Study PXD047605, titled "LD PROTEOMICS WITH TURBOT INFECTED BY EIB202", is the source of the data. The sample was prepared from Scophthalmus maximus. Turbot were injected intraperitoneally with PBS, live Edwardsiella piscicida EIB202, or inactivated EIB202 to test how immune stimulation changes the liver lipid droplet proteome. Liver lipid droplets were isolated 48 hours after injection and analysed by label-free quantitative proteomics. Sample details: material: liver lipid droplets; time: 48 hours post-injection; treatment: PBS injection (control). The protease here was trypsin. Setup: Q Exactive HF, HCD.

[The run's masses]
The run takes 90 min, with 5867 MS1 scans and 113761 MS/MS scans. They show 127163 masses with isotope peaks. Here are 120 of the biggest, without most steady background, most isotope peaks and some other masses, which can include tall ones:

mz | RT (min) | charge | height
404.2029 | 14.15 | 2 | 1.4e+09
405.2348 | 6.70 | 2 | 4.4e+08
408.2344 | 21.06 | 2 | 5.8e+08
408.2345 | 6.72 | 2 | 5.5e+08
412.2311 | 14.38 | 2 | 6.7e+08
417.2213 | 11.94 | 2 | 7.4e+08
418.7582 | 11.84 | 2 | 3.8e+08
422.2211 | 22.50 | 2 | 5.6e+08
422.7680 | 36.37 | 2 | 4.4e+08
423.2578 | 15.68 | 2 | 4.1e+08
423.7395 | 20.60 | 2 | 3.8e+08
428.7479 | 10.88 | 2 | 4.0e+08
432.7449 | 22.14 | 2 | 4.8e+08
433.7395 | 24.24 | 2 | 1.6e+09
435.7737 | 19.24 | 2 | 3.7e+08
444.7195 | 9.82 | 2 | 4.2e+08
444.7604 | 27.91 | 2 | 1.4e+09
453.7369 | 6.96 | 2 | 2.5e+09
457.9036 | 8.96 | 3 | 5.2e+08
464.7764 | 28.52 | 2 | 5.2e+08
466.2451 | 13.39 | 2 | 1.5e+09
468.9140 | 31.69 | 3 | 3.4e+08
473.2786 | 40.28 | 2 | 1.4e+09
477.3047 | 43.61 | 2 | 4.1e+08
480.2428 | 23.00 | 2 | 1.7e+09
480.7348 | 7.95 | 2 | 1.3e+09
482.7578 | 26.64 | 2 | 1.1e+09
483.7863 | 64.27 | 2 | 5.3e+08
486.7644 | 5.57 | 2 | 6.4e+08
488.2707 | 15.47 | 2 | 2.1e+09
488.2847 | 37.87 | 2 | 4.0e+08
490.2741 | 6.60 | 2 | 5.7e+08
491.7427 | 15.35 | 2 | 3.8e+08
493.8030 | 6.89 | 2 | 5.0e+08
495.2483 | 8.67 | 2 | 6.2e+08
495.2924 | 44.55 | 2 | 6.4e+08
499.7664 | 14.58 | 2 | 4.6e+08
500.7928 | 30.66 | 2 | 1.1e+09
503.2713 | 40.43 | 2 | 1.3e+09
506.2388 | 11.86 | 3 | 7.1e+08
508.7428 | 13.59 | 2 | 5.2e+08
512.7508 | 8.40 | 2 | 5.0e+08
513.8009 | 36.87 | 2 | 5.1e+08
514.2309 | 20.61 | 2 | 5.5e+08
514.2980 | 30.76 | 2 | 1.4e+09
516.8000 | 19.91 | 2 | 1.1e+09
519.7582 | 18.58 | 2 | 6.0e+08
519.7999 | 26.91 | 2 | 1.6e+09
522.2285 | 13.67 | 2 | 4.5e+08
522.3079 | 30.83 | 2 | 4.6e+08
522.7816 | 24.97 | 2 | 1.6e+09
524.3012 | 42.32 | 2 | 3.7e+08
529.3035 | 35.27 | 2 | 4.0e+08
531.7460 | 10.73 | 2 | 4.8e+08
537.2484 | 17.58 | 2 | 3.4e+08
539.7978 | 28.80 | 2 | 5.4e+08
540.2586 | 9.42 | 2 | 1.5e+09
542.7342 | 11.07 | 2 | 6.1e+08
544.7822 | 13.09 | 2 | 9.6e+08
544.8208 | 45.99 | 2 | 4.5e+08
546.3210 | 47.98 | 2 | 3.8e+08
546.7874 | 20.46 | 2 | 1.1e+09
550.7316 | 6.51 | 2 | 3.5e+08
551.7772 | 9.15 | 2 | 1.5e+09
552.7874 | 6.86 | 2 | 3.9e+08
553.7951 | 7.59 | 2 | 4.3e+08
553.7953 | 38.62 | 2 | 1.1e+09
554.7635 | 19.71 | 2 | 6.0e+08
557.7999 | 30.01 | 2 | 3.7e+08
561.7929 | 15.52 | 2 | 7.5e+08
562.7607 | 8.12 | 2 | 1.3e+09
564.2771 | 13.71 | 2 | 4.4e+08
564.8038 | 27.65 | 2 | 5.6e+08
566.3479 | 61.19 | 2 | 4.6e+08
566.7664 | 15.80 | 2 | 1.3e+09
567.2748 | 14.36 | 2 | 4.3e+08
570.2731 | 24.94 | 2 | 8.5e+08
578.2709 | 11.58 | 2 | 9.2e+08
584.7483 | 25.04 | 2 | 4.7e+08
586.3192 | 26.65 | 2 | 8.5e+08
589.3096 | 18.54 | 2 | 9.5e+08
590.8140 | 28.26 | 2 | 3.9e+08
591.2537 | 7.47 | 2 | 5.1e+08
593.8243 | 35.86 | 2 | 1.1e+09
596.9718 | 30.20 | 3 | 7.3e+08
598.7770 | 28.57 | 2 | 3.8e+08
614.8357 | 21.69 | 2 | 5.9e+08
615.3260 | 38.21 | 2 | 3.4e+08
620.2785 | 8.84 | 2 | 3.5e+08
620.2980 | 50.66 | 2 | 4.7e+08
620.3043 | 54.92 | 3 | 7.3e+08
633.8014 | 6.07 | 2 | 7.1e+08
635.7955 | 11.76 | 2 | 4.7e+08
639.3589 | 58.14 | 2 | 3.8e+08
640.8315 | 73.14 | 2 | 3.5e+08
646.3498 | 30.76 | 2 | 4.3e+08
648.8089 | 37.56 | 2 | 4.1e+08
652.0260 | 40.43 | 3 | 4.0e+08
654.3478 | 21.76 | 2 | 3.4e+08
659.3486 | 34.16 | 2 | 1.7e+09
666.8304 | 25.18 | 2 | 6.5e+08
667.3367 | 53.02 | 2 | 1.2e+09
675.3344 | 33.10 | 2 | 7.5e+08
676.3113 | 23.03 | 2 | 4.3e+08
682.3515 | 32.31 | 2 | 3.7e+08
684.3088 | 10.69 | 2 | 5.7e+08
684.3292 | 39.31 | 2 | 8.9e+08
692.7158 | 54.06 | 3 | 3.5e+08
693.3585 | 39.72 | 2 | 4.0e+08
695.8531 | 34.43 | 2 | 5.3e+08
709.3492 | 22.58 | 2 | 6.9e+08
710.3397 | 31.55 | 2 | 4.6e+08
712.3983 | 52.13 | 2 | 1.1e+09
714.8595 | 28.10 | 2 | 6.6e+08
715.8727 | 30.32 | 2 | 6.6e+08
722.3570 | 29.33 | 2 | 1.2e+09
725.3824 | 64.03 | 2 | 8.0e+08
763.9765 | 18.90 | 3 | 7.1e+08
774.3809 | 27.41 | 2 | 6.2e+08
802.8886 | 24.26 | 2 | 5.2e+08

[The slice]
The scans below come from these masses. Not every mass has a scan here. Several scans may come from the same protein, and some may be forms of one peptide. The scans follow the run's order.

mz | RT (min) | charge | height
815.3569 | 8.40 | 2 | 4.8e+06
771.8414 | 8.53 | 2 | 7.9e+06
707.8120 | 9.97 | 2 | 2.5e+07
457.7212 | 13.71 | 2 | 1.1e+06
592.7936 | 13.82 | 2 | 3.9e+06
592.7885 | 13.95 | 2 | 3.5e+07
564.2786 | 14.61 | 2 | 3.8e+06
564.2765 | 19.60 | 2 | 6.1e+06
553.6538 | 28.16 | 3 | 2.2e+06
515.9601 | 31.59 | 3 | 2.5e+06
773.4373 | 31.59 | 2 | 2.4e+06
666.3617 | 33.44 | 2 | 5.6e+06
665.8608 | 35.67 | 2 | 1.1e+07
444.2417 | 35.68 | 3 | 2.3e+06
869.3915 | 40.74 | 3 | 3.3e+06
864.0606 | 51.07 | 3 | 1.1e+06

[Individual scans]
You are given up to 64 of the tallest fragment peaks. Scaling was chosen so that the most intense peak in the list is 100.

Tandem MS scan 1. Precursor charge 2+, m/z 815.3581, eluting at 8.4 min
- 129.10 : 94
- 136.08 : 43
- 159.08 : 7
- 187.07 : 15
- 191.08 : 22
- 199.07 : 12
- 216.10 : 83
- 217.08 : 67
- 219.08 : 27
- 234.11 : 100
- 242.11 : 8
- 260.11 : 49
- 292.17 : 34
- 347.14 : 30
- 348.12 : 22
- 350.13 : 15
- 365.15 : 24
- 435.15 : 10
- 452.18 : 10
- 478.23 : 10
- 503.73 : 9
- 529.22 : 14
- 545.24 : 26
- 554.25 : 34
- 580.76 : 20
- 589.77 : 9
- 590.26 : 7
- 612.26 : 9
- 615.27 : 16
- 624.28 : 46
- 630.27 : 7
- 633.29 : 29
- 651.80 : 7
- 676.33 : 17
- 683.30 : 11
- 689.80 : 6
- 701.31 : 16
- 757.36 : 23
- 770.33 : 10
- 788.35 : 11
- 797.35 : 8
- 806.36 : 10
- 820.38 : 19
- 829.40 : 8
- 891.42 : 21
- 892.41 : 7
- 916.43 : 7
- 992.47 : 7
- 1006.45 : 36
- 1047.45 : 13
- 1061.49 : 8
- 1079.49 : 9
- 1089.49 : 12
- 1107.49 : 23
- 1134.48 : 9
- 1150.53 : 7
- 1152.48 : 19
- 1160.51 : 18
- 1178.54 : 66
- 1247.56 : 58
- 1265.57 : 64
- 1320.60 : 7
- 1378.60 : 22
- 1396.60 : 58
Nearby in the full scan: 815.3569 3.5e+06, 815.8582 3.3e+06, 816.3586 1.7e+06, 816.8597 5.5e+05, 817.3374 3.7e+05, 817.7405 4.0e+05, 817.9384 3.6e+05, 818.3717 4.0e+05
Peak annotations:
mz,ion
234.11,y2
216.10,y2-H2O
217.08,y2-NH3
1178.54,b12
1265.57,b13
1396.60,b14
1247.56,b13-H2O
260.11,int MQ
624.28,b13-H2O++
136.08,immonium Y
1006.45,b10
554.25,b11++
292.17,int YK
347.14,y3-H2O
633.29,b13++
219.08,int SM
545.24,b11-H2O++
365.15,y3
1107.49,b11
1378.60,b14-H2O
348.12,y3-NH3
191.08,int SM-CO
891.42,b9
580.76,b12-H2O++
1152.48,y12
820.38,b8
1160.51,b12-H2O
676.33,b6
350.13,b3
187.07,b2
529.22,int PTGSAD
1089.49,b11-H2O
806.36,precursor-H2O++
452.18,y4
435.15,y4-NH3
478.23,b4
589.77,b12++
503.73,b10++
1079.49,a11
1134.48,y12-H2O
159.08,a2
689.80,b14-H2O++
First choice: GEYKPTGSADTASMQS (99%)

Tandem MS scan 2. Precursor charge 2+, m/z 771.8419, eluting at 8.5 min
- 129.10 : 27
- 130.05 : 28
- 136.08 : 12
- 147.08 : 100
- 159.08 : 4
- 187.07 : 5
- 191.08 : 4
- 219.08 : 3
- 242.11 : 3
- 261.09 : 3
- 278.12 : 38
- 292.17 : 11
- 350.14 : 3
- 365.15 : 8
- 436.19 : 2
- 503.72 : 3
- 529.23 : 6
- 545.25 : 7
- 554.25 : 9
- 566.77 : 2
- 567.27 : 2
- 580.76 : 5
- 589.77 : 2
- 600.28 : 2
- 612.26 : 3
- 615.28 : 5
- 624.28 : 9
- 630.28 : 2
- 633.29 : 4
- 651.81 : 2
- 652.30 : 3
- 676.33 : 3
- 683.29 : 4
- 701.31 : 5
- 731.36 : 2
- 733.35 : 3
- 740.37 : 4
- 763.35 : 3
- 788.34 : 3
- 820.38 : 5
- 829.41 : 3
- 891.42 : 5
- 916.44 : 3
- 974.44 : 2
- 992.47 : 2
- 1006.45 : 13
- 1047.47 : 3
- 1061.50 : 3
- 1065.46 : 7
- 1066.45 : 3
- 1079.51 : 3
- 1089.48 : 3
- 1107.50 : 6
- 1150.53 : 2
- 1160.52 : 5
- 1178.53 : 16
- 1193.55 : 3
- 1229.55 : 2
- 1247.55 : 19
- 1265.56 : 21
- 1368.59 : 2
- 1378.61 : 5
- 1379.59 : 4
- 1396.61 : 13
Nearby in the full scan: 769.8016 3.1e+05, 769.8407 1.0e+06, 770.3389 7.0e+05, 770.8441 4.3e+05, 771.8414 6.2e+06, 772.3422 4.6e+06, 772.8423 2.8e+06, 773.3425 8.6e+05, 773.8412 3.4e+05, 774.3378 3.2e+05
Against scan 1, the neutral mass is about 87.03 Da lighter. The peaks in common include scan 1's b10++, b11, b11++, b12, b12++, b13, b13++ and b14. Shifted by that mass: scan 1's y2 to 147.08 (y1 here), y3 to 278.12 (y2 here), y4 to 365.15 (y3 here), y12 to 1065.46 (y11 here).
Peak annotations:
mz,ion
147.08,y1
278.12,y2
130.05,y1-NH3
1265.56,b13
1247.55,b13-H2O
1178.53,b12
1396.61,b14
1006.45,b10
136.08,immonium Y
292.17,int YK
554.25,b11++
624.28,b13-H2O++
365.15,y3
1065.46,y11
545.25,b11-H2O++
1107.50,b11
529.23,int PTGSAD
187.07,b2
1378.61,b14-H2O
820.38,b8
891.42,b9
1160.52,b12-H2O
580.76,b12-H2O++
633.29,b13++
1379.59,b14-NH3
159.08,a2
191.08,int SM-CO
676.33,b6
1089.48,b11-H2O
261.09,y2-NH3
503.72,b10++
733.35,b7
350.14,b3
219.08,int SM
1193.55,y12
436.19,y4
1150.53,a12
589.77,b12++
First choice: GEYKPTGSADTASMQ (99%)

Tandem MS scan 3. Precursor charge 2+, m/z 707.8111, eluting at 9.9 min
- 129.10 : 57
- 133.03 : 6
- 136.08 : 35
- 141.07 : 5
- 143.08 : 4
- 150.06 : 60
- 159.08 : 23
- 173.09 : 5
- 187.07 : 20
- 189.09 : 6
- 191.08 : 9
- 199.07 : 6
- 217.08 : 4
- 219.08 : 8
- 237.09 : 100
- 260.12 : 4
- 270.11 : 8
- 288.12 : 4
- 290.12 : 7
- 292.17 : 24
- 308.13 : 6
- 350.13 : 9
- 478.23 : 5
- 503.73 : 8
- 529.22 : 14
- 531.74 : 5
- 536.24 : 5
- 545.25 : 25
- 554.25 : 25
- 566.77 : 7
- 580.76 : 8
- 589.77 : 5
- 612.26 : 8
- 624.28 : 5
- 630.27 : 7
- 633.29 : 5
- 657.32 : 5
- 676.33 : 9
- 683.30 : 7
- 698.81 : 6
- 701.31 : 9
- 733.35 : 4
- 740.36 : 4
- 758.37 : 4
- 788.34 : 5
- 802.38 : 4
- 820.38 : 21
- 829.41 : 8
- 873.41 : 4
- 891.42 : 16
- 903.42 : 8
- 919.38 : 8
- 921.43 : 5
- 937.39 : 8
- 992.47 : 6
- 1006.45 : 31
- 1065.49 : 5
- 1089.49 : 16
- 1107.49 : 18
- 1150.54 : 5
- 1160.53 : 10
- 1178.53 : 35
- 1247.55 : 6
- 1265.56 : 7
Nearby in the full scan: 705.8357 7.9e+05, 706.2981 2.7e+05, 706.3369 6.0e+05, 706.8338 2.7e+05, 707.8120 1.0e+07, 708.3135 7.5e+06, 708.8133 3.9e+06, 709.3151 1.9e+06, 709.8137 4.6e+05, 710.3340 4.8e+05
Relative to scan 2, this peptide measures about 128.06 Da lighter. The peaks in common include that scan's b10, b10++, b11, b11++, b12, b12++, b13 and b13++. Shifted by that mass: scan 2's y2 to 150.06 (y1 here), y3 to 237.09 (y2 here), y4 to 308.13 (y3 here), y11 to 937.39 (y10 here), y12 to 1065.49 (y11 here).
Peak annotations:
mz,ion
237.09,y2
150.06,y1
1178.53,b12
136.08,immonium Y
1006.45,b10
554.25,b11++
545.25,b11-H2O++
292.17,int YK
159.08,a2
820.38,b8
187.07,b2
1107.49,b11
891.42,b9
1089.49,b11-H2O
529.22,int PTGSAD
1160.53,b12-H2O
350.13,b3
676.33,b6
503.73,b10++
270.11,int ADT-H2O
219.08,y2-H2O
580.76,b12-H2O++
937.39,y10
919.38,y10-H2O
290.12,y3-H2O
1265.56,b13
199.07,int DT-H2O
1247.55,b13-H2O
308.13,y3
189.09,int DT-CO
633.29,b13++
1065.49,y11
624.28,b13-H2O++
478.23,b4
1150.54,a12
589.77,b12++
173.09,int TA
802.38,b8-H2O
217.08,int DT
288.12,int ADT
733.35,b7
873.41,b9-H2O
260.12,int TAS
First choice: GEYKPTGSADTASM (99%)

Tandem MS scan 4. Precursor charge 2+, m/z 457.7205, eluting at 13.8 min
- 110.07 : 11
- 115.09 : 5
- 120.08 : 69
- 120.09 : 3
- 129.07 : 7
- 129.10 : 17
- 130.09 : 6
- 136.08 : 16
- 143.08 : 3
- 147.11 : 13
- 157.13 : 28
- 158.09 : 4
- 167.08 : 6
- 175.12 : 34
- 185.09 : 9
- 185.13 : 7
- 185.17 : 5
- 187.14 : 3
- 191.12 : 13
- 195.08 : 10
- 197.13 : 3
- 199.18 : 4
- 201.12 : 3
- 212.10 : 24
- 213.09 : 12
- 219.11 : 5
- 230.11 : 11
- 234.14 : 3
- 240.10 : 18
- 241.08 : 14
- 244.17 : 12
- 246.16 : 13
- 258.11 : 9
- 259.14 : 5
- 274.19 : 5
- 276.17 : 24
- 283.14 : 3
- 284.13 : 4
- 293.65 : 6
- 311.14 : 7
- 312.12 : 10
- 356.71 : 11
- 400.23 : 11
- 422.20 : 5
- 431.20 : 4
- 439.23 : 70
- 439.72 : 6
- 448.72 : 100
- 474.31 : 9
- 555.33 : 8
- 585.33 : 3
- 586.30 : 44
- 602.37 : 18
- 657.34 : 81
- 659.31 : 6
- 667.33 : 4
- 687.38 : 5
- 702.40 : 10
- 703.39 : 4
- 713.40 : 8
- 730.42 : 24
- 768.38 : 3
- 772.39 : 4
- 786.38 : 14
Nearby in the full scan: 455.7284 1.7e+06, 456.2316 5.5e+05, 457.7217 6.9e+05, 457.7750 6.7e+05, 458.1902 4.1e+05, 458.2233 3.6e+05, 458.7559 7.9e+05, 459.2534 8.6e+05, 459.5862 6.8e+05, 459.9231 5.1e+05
Peak annotations:
mz,ion
448.72,precursor-H2O++
657.34,y5
439.23,y3
120.08,immonium F
586.30,y4
175.12,y1
276.17,y2
240.10,b2-H2O
136.08,immonium Y
241.08,b2-NH3
786.38,y6
191.12,int AF-CO
230.11,a2
312.12,b3-NH3
258.11,b2
311.14,b3-H2O
293.65,y4++
259.14,y2-NH3
219.11,int AF
422.20,y3-NH3
158.09,y1-NH3
First choice: QEAFYTR (99%)

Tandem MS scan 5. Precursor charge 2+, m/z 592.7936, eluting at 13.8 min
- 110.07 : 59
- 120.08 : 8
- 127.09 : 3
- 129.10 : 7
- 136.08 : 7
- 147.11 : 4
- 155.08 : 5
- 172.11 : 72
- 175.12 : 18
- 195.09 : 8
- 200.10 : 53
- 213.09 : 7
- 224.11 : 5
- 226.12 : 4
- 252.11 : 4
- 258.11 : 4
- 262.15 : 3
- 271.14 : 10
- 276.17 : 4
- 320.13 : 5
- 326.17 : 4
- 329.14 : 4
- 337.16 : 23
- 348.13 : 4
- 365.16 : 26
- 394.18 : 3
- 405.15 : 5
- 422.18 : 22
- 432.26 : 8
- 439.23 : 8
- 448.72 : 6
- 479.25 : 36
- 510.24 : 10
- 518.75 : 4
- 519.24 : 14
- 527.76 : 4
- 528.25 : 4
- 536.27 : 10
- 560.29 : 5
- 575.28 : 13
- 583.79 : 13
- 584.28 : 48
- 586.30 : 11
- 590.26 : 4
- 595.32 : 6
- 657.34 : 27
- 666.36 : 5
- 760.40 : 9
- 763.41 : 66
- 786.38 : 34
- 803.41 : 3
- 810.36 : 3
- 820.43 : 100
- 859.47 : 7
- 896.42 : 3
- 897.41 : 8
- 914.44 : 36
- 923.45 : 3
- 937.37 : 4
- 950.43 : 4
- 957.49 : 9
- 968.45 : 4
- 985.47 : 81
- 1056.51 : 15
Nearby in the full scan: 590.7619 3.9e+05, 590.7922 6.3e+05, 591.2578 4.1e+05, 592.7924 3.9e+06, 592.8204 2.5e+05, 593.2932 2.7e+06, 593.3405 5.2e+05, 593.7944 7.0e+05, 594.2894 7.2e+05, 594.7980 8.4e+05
Relative to scan 4, this peptide measures about 270.15 Da heavier. Shared peaks include scan 4's y1, y2, y3, y4, y5 and y6. Shifted by that mass: scan 4's b2 to 528.25 (b5 here).
Peak annotations:
mz,ion
985.47,y8
172.11,a2
200.10,b2
584.28,precursor-NH3++
914.44,y7
786.38,y6
657.34,y5
175.12,y1
1056.51,y9
586.30,y4
271.14,b3
897.41,y7-NH3
120.08,immonium F
439.23,y3
136.08,immonium Y
448.72,y7-H2O++
968.45,y8-NH3
329.14,int AQE
528.25,b5
258.11,int QE
276.17,y2
896.42,y7-H2O
First choice: [Carbamidomethyl]-AAAQEAFYTR (80%)

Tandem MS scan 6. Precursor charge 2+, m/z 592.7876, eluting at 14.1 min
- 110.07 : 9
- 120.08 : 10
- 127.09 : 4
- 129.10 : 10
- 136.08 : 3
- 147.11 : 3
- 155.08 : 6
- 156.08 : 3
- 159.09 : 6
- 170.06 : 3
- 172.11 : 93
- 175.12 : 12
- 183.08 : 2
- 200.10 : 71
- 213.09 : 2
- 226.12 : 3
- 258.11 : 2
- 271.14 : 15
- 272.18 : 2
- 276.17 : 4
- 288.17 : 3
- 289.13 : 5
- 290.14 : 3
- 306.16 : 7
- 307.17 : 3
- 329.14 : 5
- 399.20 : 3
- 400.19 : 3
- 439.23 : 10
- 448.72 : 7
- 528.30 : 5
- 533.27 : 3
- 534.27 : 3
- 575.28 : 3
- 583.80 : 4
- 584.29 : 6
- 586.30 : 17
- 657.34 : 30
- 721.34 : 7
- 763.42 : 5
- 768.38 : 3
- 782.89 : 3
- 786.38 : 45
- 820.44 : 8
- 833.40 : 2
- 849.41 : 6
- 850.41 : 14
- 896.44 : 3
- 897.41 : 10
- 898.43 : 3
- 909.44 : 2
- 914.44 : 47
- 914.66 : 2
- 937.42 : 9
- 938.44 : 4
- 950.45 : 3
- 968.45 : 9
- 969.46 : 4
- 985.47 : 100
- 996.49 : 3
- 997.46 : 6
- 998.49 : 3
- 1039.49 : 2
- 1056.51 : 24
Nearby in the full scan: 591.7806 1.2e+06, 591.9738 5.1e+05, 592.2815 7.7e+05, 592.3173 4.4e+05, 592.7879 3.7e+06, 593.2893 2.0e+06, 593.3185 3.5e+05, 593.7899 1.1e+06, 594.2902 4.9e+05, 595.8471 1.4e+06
Relative to scan 4, the neutral mass is about 270.13 Da heavier. Shared peaks include scan 4's y1, y2, y3, y4, y5 and y6.
Peak annotations:
mz,ion
985.47,y8
172.11,a2
200.10,b2
914.44,y7
786.38,y6
657.34,y5
1056.51,y9
586.30,y4
271.14,b3
175.12,y1
897.41,y7-NH3
439.23,y3
120.08,immonium F
968.45,y8-NH3
448.72,y7-H2O++
329.14,int AQE
276.17,y2
136.08,immonium Y
399.20,b4
1039.49,y9-NH3
258.11,int QE
First choice: [Carbamidomethyl]-AAAQEAFYTR (85%)

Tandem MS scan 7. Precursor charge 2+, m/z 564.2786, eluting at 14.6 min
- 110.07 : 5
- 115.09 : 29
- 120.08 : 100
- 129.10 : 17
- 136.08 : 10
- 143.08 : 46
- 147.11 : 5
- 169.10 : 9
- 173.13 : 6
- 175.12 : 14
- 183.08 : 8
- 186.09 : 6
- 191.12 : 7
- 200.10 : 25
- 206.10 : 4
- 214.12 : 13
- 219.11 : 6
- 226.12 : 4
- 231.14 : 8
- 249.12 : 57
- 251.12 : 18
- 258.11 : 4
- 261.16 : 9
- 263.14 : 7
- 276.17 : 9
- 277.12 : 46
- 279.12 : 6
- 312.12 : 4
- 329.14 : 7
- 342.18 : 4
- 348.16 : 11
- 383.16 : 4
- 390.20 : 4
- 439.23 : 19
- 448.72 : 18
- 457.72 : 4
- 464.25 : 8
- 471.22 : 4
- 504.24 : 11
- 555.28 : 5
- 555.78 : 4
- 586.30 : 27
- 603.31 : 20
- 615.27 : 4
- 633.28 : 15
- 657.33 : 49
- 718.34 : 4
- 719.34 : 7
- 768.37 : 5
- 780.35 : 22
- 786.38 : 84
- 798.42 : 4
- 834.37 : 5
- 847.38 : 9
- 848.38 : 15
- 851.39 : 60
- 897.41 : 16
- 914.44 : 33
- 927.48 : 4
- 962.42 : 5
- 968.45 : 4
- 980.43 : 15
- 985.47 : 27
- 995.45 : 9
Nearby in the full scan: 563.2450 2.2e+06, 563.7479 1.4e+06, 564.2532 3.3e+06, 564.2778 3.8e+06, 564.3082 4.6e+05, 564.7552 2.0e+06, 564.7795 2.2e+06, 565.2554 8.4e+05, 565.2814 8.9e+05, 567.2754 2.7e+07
Against scan 6, the neutral mass is about 57.02 Da lighter. Shared peaks include that scan's y1, y2, y3, y4, y5, y6, y7 and y8. Moved by the same mass: scan 6's b2 to 143.08, b3 to 214.12, b4 to 342.18.
Peak annotations:
mz,ion
120.08,immonium F
786.38,y6
657.33,y5
143.08,b2
914.44,y7
115.09,a2
586.30,y4
985.47,y8
200.10,int AQ
439.23,y3
448.72,y7-H2O++
897.41,y7-NH3
175.12,y1
214.12,b3
136.08,immonium Y
276.17,y2
191.12,int AF-CO
329.14,int AQE
219.11,int AF
834.37,b8-H2O
768.37,y6-H2O
258.11,int QE
342.18,b4
457.72,y7++
471.22,b5
968.45,y8-NH3
First choice: AAAQEAFYTR (99%)
Further peaks fit a co-eluting peptide: FEAFENENK (2+, m/z 564.25): y1 147.11, y2 261.16, b2 277.12, b3 348.16, y3 390.20, y4 504.24, y5 633.28, y6 780.35, y7 851.39, y8 980.43

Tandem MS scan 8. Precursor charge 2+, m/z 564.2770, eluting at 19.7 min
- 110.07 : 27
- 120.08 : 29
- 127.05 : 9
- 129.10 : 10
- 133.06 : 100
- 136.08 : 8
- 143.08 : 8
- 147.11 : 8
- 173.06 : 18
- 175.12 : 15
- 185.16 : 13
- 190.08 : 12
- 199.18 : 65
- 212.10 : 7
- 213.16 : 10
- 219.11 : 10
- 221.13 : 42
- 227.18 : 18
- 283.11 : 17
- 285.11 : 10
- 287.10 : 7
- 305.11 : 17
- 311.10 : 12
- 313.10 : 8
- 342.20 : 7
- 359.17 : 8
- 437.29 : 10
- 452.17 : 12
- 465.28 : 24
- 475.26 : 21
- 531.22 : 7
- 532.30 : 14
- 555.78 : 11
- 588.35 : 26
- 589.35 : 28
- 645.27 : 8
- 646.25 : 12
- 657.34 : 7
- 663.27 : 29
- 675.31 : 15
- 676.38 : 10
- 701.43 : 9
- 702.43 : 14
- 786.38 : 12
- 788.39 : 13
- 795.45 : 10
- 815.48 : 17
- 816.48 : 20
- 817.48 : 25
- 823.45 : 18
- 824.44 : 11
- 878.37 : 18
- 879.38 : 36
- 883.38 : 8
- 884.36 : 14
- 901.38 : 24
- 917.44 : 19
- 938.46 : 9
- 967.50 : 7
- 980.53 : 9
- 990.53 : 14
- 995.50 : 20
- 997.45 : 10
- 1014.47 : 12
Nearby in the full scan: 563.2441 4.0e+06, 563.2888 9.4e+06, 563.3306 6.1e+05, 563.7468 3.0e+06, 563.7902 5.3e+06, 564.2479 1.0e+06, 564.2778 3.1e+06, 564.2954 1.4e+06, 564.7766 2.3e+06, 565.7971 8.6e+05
Same precursor as scan 7, but 5 min later. Shared peaks include scan 7's b2, y1, y5 and y6.
Peak annotations:
mz,ion
120.08,immonium F
175.12,y1
786.38,y6
136.08,immonium Y
143.08,b2
657.34,y5
First choice: AAAQEAFYTR (90%)
Further peaks fit a co-eluting peptide: M[Oxidation]YNIIATQR (2+, m/z 563.29): b2 311.10, y4 475.26, y5 588.35, y6 701.43, y7 815.48

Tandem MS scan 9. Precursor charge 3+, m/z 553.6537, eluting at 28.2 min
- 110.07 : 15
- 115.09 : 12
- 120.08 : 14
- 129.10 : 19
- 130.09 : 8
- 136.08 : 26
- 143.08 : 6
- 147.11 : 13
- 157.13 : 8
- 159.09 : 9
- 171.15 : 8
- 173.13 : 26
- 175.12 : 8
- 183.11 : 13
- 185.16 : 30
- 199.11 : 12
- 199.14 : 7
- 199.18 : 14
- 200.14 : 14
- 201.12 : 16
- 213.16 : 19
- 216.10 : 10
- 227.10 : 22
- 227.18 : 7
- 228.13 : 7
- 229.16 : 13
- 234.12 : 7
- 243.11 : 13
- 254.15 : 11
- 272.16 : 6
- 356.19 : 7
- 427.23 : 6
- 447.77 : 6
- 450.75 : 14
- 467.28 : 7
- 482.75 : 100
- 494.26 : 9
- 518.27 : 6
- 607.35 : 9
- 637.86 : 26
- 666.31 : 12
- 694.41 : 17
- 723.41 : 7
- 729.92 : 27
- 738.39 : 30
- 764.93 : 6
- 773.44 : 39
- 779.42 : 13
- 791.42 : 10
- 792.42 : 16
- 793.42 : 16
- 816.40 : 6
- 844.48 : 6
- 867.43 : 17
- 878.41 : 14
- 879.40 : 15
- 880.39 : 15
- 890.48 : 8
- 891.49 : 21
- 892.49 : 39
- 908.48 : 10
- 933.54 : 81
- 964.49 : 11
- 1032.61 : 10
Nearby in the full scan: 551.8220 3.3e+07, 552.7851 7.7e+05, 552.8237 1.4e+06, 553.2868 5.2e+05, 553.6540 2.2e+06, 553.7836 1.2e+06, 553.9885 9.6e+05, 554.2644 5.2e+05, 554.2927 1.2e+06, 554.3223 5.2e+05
Peak annotations:
mz,ion
933.54,y7
773.44,y13++
729.92,y12++
637.86,y10++
173.13,a2
129.10,y1-H2O
694.41,y11++
201.12,b2
110.07,immonium H
183.11,b2-H2O
147.11,y1
254.15,b3-H2O
1032.61,y8
159.09,immonium W
130.09,y1-NH3
467.28,y7++
356.19,int INQ
723.41,y5
272.16,b3
427.23,int AINQ
764.93,y13-NH3++
First choice: LSAINQVPLHRPWK (99%)

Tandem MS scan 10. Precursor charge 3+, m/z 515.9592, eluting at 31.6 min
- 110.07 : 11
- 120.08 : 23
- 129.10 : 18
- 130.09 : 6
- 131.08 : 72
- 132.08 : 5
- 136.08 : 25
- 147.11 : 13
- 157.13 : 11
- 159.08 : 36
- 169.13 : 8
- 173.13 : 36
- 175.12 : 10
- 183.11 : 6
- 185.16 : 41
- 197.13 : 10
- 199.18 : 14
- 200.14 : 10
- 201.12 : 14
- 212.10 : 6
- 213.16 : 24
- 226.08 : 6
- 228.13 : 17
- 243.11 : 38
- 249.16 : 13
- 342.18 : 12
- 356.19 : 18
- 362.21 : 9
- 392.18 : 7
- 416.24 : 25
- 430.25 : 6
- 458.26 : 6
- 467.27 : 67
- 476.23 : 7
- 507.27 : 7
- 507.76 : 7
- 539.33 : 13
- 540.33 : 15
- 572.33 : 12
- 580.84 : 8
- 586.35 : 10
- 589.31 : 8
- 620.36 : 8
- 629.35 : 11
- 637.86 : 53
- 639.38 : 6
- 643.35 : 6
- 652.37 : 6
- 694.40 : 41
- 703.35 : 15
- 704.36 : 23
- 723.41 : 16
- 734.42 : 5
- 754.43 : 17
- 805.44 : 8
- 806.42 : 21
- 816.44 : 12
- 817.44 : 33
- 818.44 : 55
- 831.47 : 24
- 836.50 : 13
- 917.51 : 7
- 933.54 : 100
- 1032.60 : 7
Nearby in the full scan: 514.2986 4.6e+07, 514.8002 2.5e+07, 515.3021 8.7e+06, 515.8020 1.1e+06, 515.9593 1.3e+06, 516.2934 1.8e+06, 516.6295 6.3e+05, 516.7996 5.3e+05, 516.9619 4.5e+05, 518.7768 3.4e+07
Relative to scan 9, the neutral mass is about 113.08 Da lighter. The peaks in common include that scan's y1, y5, y7, y7++, y8, y10++ and y11++. Shifted by that mass: scan 9's b3 to 159.08 (b2 here).
Peak annotations:
mz,ion
933.54,y7
131.08,a2
467.27,y7++
637.86,y10++
694.40,y11++
243.11,int NQ
159.08,b2
356.19,int INQ
129.10,y1-H2O
228.13,int IN
723.41,y5
147.11,y1
836.50,y6
342.18,int NQV
572.33,y9-NH3++
629.35,y10-NH3++
110.07,immonium H
197.13,int VP
200.14,int IN-CO
586.35,y4
362.21,y5++
169.13,int VP-CO
580.84,y9++
1032.60,y8
430.25,y3
130.09,y1-NH3
First choice: SAINQVPLHRPWK (99%)

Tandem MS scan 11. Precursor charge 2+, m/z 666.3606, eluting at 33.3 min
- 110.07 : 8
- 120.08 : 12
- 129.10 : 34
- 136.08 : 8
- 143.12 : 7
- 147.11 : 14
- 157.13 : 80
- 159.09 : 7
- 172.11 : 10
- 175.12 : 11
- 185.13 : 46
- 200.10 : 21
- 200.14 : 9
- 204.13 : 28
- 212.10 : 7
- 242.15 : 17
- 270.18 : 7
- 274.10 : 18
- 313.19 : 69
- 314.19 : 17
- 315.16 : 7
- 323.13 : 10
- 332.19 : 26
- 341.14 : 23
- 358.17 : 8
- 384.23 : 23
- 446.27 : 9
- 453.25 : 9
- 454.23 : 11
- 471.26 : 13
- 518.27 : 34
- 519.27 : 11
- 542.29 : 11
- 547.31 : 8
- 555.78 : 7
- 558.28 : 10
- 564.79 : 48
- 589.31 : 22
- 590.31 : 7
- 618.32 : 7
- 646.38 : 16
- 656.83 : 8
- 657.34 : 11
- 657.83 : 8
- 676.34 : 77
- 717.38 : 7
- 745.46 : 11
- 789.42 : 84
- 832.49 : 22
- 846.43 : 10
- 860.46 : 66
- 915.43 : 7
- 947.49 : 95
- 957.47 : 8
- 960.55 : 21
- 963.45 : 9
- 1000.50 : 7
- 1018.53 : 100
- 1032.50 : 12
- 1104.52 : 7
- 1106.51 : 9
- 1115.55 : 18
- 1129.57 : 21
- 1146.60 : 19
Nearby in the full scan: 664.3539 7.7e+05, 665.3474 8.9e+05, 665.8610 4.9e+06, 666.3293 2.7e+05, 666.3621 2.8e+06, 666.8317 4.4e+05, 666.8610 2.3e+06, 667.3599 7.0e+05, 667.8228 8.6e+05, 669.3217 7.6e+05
Peak annotations:
mz,ion
1018.53,y10
947.49,y9
789.42,y7
157.13,a2
676.34,y6
313.19,b3
860.46,y8
564.79,y11-H2O++
185.13,b2
518.27,y4
129.10,y1-H2O
204.13,y2
332.19,y3
384.23,b4
589.31,y5
1129.57,y11-NH3
200.10,int QA
1146.60,y11
242.15,int LQ
147.11,y1
471.26,b5
542.29,b6
657.34,precursor-NH3++
454.23,b5-NH3
172.11,int QA-CO
453.25,b5-H2O
159.09,immonium W
First choice: ALQASALSAWQGK at M+1 (99%)

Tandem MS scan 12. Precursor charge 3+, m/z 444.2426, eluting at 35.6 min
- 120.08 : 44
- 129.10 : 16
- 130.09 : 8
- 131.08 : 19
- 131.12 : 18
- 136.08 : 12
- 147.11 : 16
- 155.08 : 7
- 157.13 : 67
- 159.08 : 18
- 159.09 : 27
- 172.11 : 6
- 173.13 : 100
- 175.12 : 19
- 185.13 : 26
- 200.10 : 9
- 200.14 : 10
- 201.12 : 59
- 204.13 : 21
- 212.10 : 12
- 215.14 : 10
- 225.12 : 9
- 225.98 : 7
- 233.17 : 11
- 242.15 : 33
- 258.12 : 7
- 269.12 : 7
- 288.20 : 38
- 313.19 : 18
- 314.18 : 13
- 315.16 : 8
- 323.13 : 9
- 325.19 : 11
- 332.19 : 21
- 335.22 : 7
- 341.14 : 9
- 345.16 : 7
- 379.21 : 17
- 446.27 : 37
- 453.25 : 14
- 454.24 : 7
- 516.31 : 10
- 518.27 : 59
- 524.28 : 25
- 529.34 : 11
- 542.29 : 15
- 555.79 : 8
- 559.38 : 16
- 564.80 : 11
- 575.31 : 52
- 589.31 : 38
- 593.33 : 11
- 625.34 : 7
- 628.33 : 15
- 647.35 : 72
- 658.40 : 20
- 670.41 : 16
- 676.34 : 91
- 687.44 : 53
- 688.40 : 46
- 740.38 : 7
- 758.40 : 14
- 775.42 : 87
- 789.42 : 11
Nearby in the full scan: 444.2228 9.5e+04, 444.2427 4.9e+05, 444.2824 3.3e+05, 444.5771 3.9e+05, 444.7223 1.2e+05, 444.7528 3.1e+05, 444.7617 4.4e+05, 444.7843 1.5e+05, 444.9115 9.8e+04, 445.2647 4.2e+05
Peak annotations:
mz,ion
676.34,y6
157.13,a2
518.27,y4
589.31,y5
159.09,immonium W
185.13,b2
524.28,b6-H2O
204.13,y2
332.19,y3
313.19,b3
147.11,y1
129.10,y1-H2O
542.29,b6
453.25,b5-H2O
314.18,y3-H2O
789.42,y7
564.80,y11-H2O++
315.16,y3-NH3
130.09,y1-NH3
345.16,int SAW
First choice: ALQASALSAWQGK (99%)

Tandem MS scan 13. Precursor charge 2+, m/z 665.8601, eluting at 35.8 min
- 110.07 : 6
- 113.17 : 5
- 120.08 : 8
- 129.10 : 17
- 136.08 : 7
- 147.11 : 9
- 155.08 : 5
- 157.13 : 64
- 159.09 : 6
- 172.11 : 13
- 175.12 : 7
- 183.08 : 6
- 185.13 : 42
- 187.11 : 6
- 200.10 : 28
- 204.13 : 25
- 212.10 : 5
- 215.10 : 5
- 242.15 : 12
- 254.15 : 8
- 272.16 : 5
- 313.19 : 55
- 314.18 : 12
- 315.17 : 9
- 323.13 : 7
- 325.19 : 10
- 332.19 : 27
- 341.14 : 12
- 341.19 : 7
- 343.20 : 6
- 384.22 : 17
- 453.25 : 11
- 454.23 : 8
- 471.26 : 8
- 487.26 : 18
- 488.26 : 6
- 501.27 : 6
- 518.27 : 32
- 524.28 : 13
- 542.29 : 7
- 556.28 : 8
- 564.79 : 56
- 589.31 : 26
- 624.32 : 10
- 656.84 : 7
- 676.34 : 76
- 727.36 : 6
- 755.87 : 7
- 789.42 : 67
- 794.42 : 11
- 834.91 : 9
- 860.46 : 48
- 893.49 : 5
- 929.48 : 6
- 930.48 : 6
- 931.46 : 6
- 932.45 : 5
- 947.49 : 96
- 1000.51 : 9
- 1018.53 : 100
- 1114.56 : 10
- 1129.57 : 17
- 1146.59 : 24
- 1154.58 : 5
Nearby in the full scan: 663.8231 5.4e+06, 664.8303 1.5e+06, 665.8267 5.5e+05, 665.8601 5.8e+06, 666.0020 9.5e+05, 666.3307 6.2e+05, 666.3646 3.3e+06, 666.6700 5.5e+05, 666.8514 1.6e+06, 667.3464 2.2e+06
Same neutral mass as scan 12, in a different charge state and at about the same time. Shared peaks include scan 12's b6, y1, y2, y3, y4, y5, y6 and y7.
Peak annotations:
mz,ion
1018.53,y10
947.49,y9
676.34,y6
789.42,y7
157.13,a2
564.79,y11-H2O++
313.19,b3
860.46,y8
185.13,b2
518.27,y4
200.10,int QA
332.19,y3
589.31,y5
204.13,y2
1146.59,y11
1129.57,y11-NH3
384.22,b4
129.10,y1-H2O
524.28,b6-H2O
172.11,int QA-CO
242.15,int LQ
314.18,y3-H2O
453.25,b5-H2O
315.17,y3-NH3
147.11,y1
471.26,b5
254.15,int SAL-H2O
454.23,b5-NH3
542.29,b6
187.11,y2-NH3
929.48,y9-H2O
159.09,immonium W
343.20,int ASAL
272.16,int SAL
First choice: ALQASALSAWQGK (99%)
Further peaks fit a co-eluting peptide: VDLGTGGELTC[Carbamidomethyl]VAVHPGGTR (3+, m/z 666.00): y1 175.12, b2 215.10, y5 487.26, y6 624.32, y8 794.42, y9 893.49

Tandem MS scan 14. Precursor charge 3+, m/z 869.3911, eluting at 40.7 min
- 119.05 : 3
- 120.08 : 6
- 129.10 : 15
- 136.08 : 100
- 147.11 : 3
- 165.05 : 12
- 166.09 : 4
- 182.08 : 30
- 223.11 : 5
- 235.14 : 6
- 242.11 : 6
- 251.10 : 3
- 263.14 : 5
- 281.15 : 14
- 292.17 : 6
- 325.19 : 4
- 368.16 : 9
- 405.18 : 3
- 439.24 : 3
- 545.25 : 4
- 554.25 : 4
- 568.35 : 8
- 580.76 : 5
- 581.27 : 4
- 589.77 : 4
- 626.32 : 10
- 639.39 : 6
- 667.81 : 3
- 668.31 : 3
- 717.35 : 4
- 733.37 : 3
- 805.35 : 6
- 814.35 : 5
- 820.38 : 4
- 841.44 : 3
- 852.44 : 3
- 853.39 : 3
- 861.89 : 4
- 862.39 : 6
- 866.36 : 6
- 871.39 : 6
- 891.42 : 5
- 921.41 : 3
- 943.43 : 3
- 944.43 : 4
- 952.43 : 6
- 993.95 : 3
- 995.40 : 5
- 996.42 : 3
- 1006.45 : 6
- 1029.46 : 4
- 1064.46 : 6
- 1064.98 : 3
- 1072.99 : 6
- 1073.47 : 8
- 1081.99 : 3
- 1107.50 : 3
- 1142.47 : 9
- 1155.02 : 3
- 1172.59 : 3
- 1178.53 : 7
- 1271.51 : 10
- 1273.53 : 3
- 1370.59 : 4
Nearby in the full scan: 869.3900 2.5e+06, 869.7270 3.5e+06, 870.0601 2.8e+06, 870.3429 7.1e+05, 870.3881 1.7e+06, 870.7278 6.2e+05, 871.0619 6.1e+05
Relative to scan 1, the neutral mass is about 976.45 Da heavier. The peaks in common include that scan's b8, b9, b10, b11, b11++, b12 and b12++.
Peak annotations:
mz,ion
136.08,immonium Y
182.08,y1
281.15,y2
1073.47,b21-NH3++
1178.53,b12
862.39,b17-H2O++ isotope
952.43,b18++
292.17,int YK
1006.45,b10
805.35,b16-H2O++
814.35,b16++
891.42,b9
580.76,b12-H2O++
263.14,y2-H2O
223.11,int SY-CO
861.89,b17-H2O++
589.77,b12++
1029.46,b20-H2O++
545.25,b11-H2O++
554.25,b11++
820.38,b8
943.43,b18-H2O++
251.10,int SY
1081.99,b21++
993.95,b19-H2O++
1107.50,b11
First choice: GEYKPTGSADTASM[Oxidation]QSLYTASYVY (90%)
Further peaks fit a co-eluting peptide: FGYVEFESEEDMQK (2+, m/z 869.37): y1 147.11, b3 368.16, y7 866.36, y8 995.40, y9 1142.47, y10 1271.51, y11 1370.59

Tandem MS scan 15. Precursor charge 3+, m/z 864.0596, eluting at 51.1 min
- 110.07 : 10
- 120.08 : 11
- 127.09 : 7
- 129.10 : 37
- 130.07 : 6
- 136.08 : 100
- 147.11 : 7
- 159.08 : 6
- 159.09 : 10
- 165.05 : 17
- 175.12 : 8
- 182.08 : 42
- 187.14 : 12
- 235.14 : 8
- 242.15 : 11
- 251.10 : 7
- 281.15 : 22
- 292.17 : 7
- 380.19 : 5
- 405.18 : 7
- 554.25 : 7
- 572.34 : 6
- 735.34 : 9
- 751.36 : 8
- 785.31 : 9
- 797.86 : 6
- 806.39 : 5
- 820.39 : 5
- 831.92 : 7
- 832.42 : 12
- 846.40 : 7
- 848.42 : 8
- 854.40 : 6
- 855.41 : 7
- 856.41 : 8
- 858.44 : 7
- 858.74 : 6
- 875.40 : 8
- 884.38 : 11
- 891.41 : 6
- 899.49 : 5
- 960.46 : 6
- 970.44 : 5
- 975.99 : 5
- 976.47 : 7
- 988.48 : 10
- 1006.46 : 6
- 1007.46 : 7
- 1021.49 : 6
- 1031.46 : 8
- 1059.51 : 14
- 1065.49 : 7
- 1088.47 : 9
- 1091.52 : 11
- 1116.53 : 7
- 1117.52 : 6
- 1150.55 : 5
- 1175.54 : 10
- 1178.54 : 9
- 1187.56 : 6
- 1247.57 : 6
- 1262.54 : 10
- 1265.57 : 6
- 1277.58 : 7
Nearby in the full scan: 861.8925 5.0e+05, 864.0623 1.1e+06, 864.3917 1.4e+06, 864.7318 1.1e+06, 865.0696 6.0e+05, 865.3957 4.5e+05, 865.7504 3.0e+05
Compared with scan 14, this peptide measures about 15.99 Da lighter. Shared peaks include that scan's b8, b9, b10, b11++, b12, y1 and y2.
Peak annotations:
mz,ion
136.08,immonium Y
182.08,y1
281.15,y2
1178.54,b12
1065.49,b21-NH3++
1007.46,b10 isotope
554.25,b11++
891.41,b9
854.40,b17-NH3++
797.86,b16-NH3++
1265.57,b13
1247.57,b13-H2O
1006.46,b10
159.08,a2
1150.55,a12
820.39,b8
First choice: GEYKPTGSADTASMQSLYTASYVY (90%)

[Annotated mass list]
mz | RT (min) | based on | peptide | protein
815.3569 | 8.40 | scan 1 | GEYKPTGSADTASMQS | Fructose-bisphosphate aldolase (A0A6A4T4X9)
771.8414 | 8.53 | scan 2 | GEYKPTGSADTASMQ | Fructose-bisphosphate aldolase (A0A6A4T4X9)
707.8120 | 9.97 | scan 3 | GEYKPTGSADTASM | Fructose-bisphosphate aldolase (A0A6A4T4X9)
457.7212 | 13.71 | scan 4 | QEAFYTR | Fructose-bisphosphate aldolase (A0A6A4T4X9)
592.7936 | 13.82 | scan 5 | [Carbamidomethyl]-AAAQEAFYTR (uncertain) | Fructose-bisphosphate aldolase (A0A6A4T4X9), if the peptide is right
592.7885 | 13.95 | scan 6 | [Carbamidomethyl]-AAAQEAFYTR | Fructose-bisphosphate aldolase (A0A6A4T4X9)
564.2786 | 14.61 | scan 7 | AAAQEAFYTR | Fructose-bisphosphate aldolase (A0A6A4T4X9)
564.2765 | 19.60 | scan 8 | AAAQEAFYTR | Fructose-bisphosphate aldolase (A0A6A4T4X9)
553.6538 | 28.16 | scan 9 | LSAINQVPLHRPWK | Fructose-bisphosphate aldolase (A0A6A4T4X9)
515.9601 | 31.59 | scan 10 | SAINQVPLHRPWK | Fructose-bisphosphate aldolase (A0A6A4T4X9)
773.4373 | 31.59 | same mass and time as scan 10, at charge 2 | SAINQVPLHRPWK | Fructose-bisphosphate aldolase (A0A6A4T4X9)
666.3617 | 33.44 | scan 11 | ALQASALSAWQGK at M+1 | Fructose-bisphosphate aldolase (A0A6A4T4X9)
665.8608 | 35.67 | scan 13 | ALQASALSAWQGK | Fructose-bisphosphate aldolase (A0A6A4T4X9)
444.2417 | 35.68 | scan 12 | ALQASALSAWQGK | Fructose-bisphosphate aldolase (A0A6A4T4X9)
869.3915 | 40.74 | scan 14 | GEYKPTGSADTASM[Oxidation]QSLYTASYVY | Fructose-bisphosphate aldolase (A0A6A4T4X9)
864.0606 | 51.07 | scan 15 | GEYKPTGSADTASMQSLYTASYVY | Fructose-bisphosphate aldolase (A0A6A4T4X9)

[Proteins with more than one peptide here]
- Scans 1, 2, 3, 4, 6, 7, 8, 9, 10, 11, 12, 13, 14 and 15: 9 peptides of Fructose-bisphosphate aldolase (F2P81_007623, A0A6A4T4X9). These scans cover residues 308-321, 329-341, 346-355 and 365-388 of its 388 residues. Scan 5 may belong here too.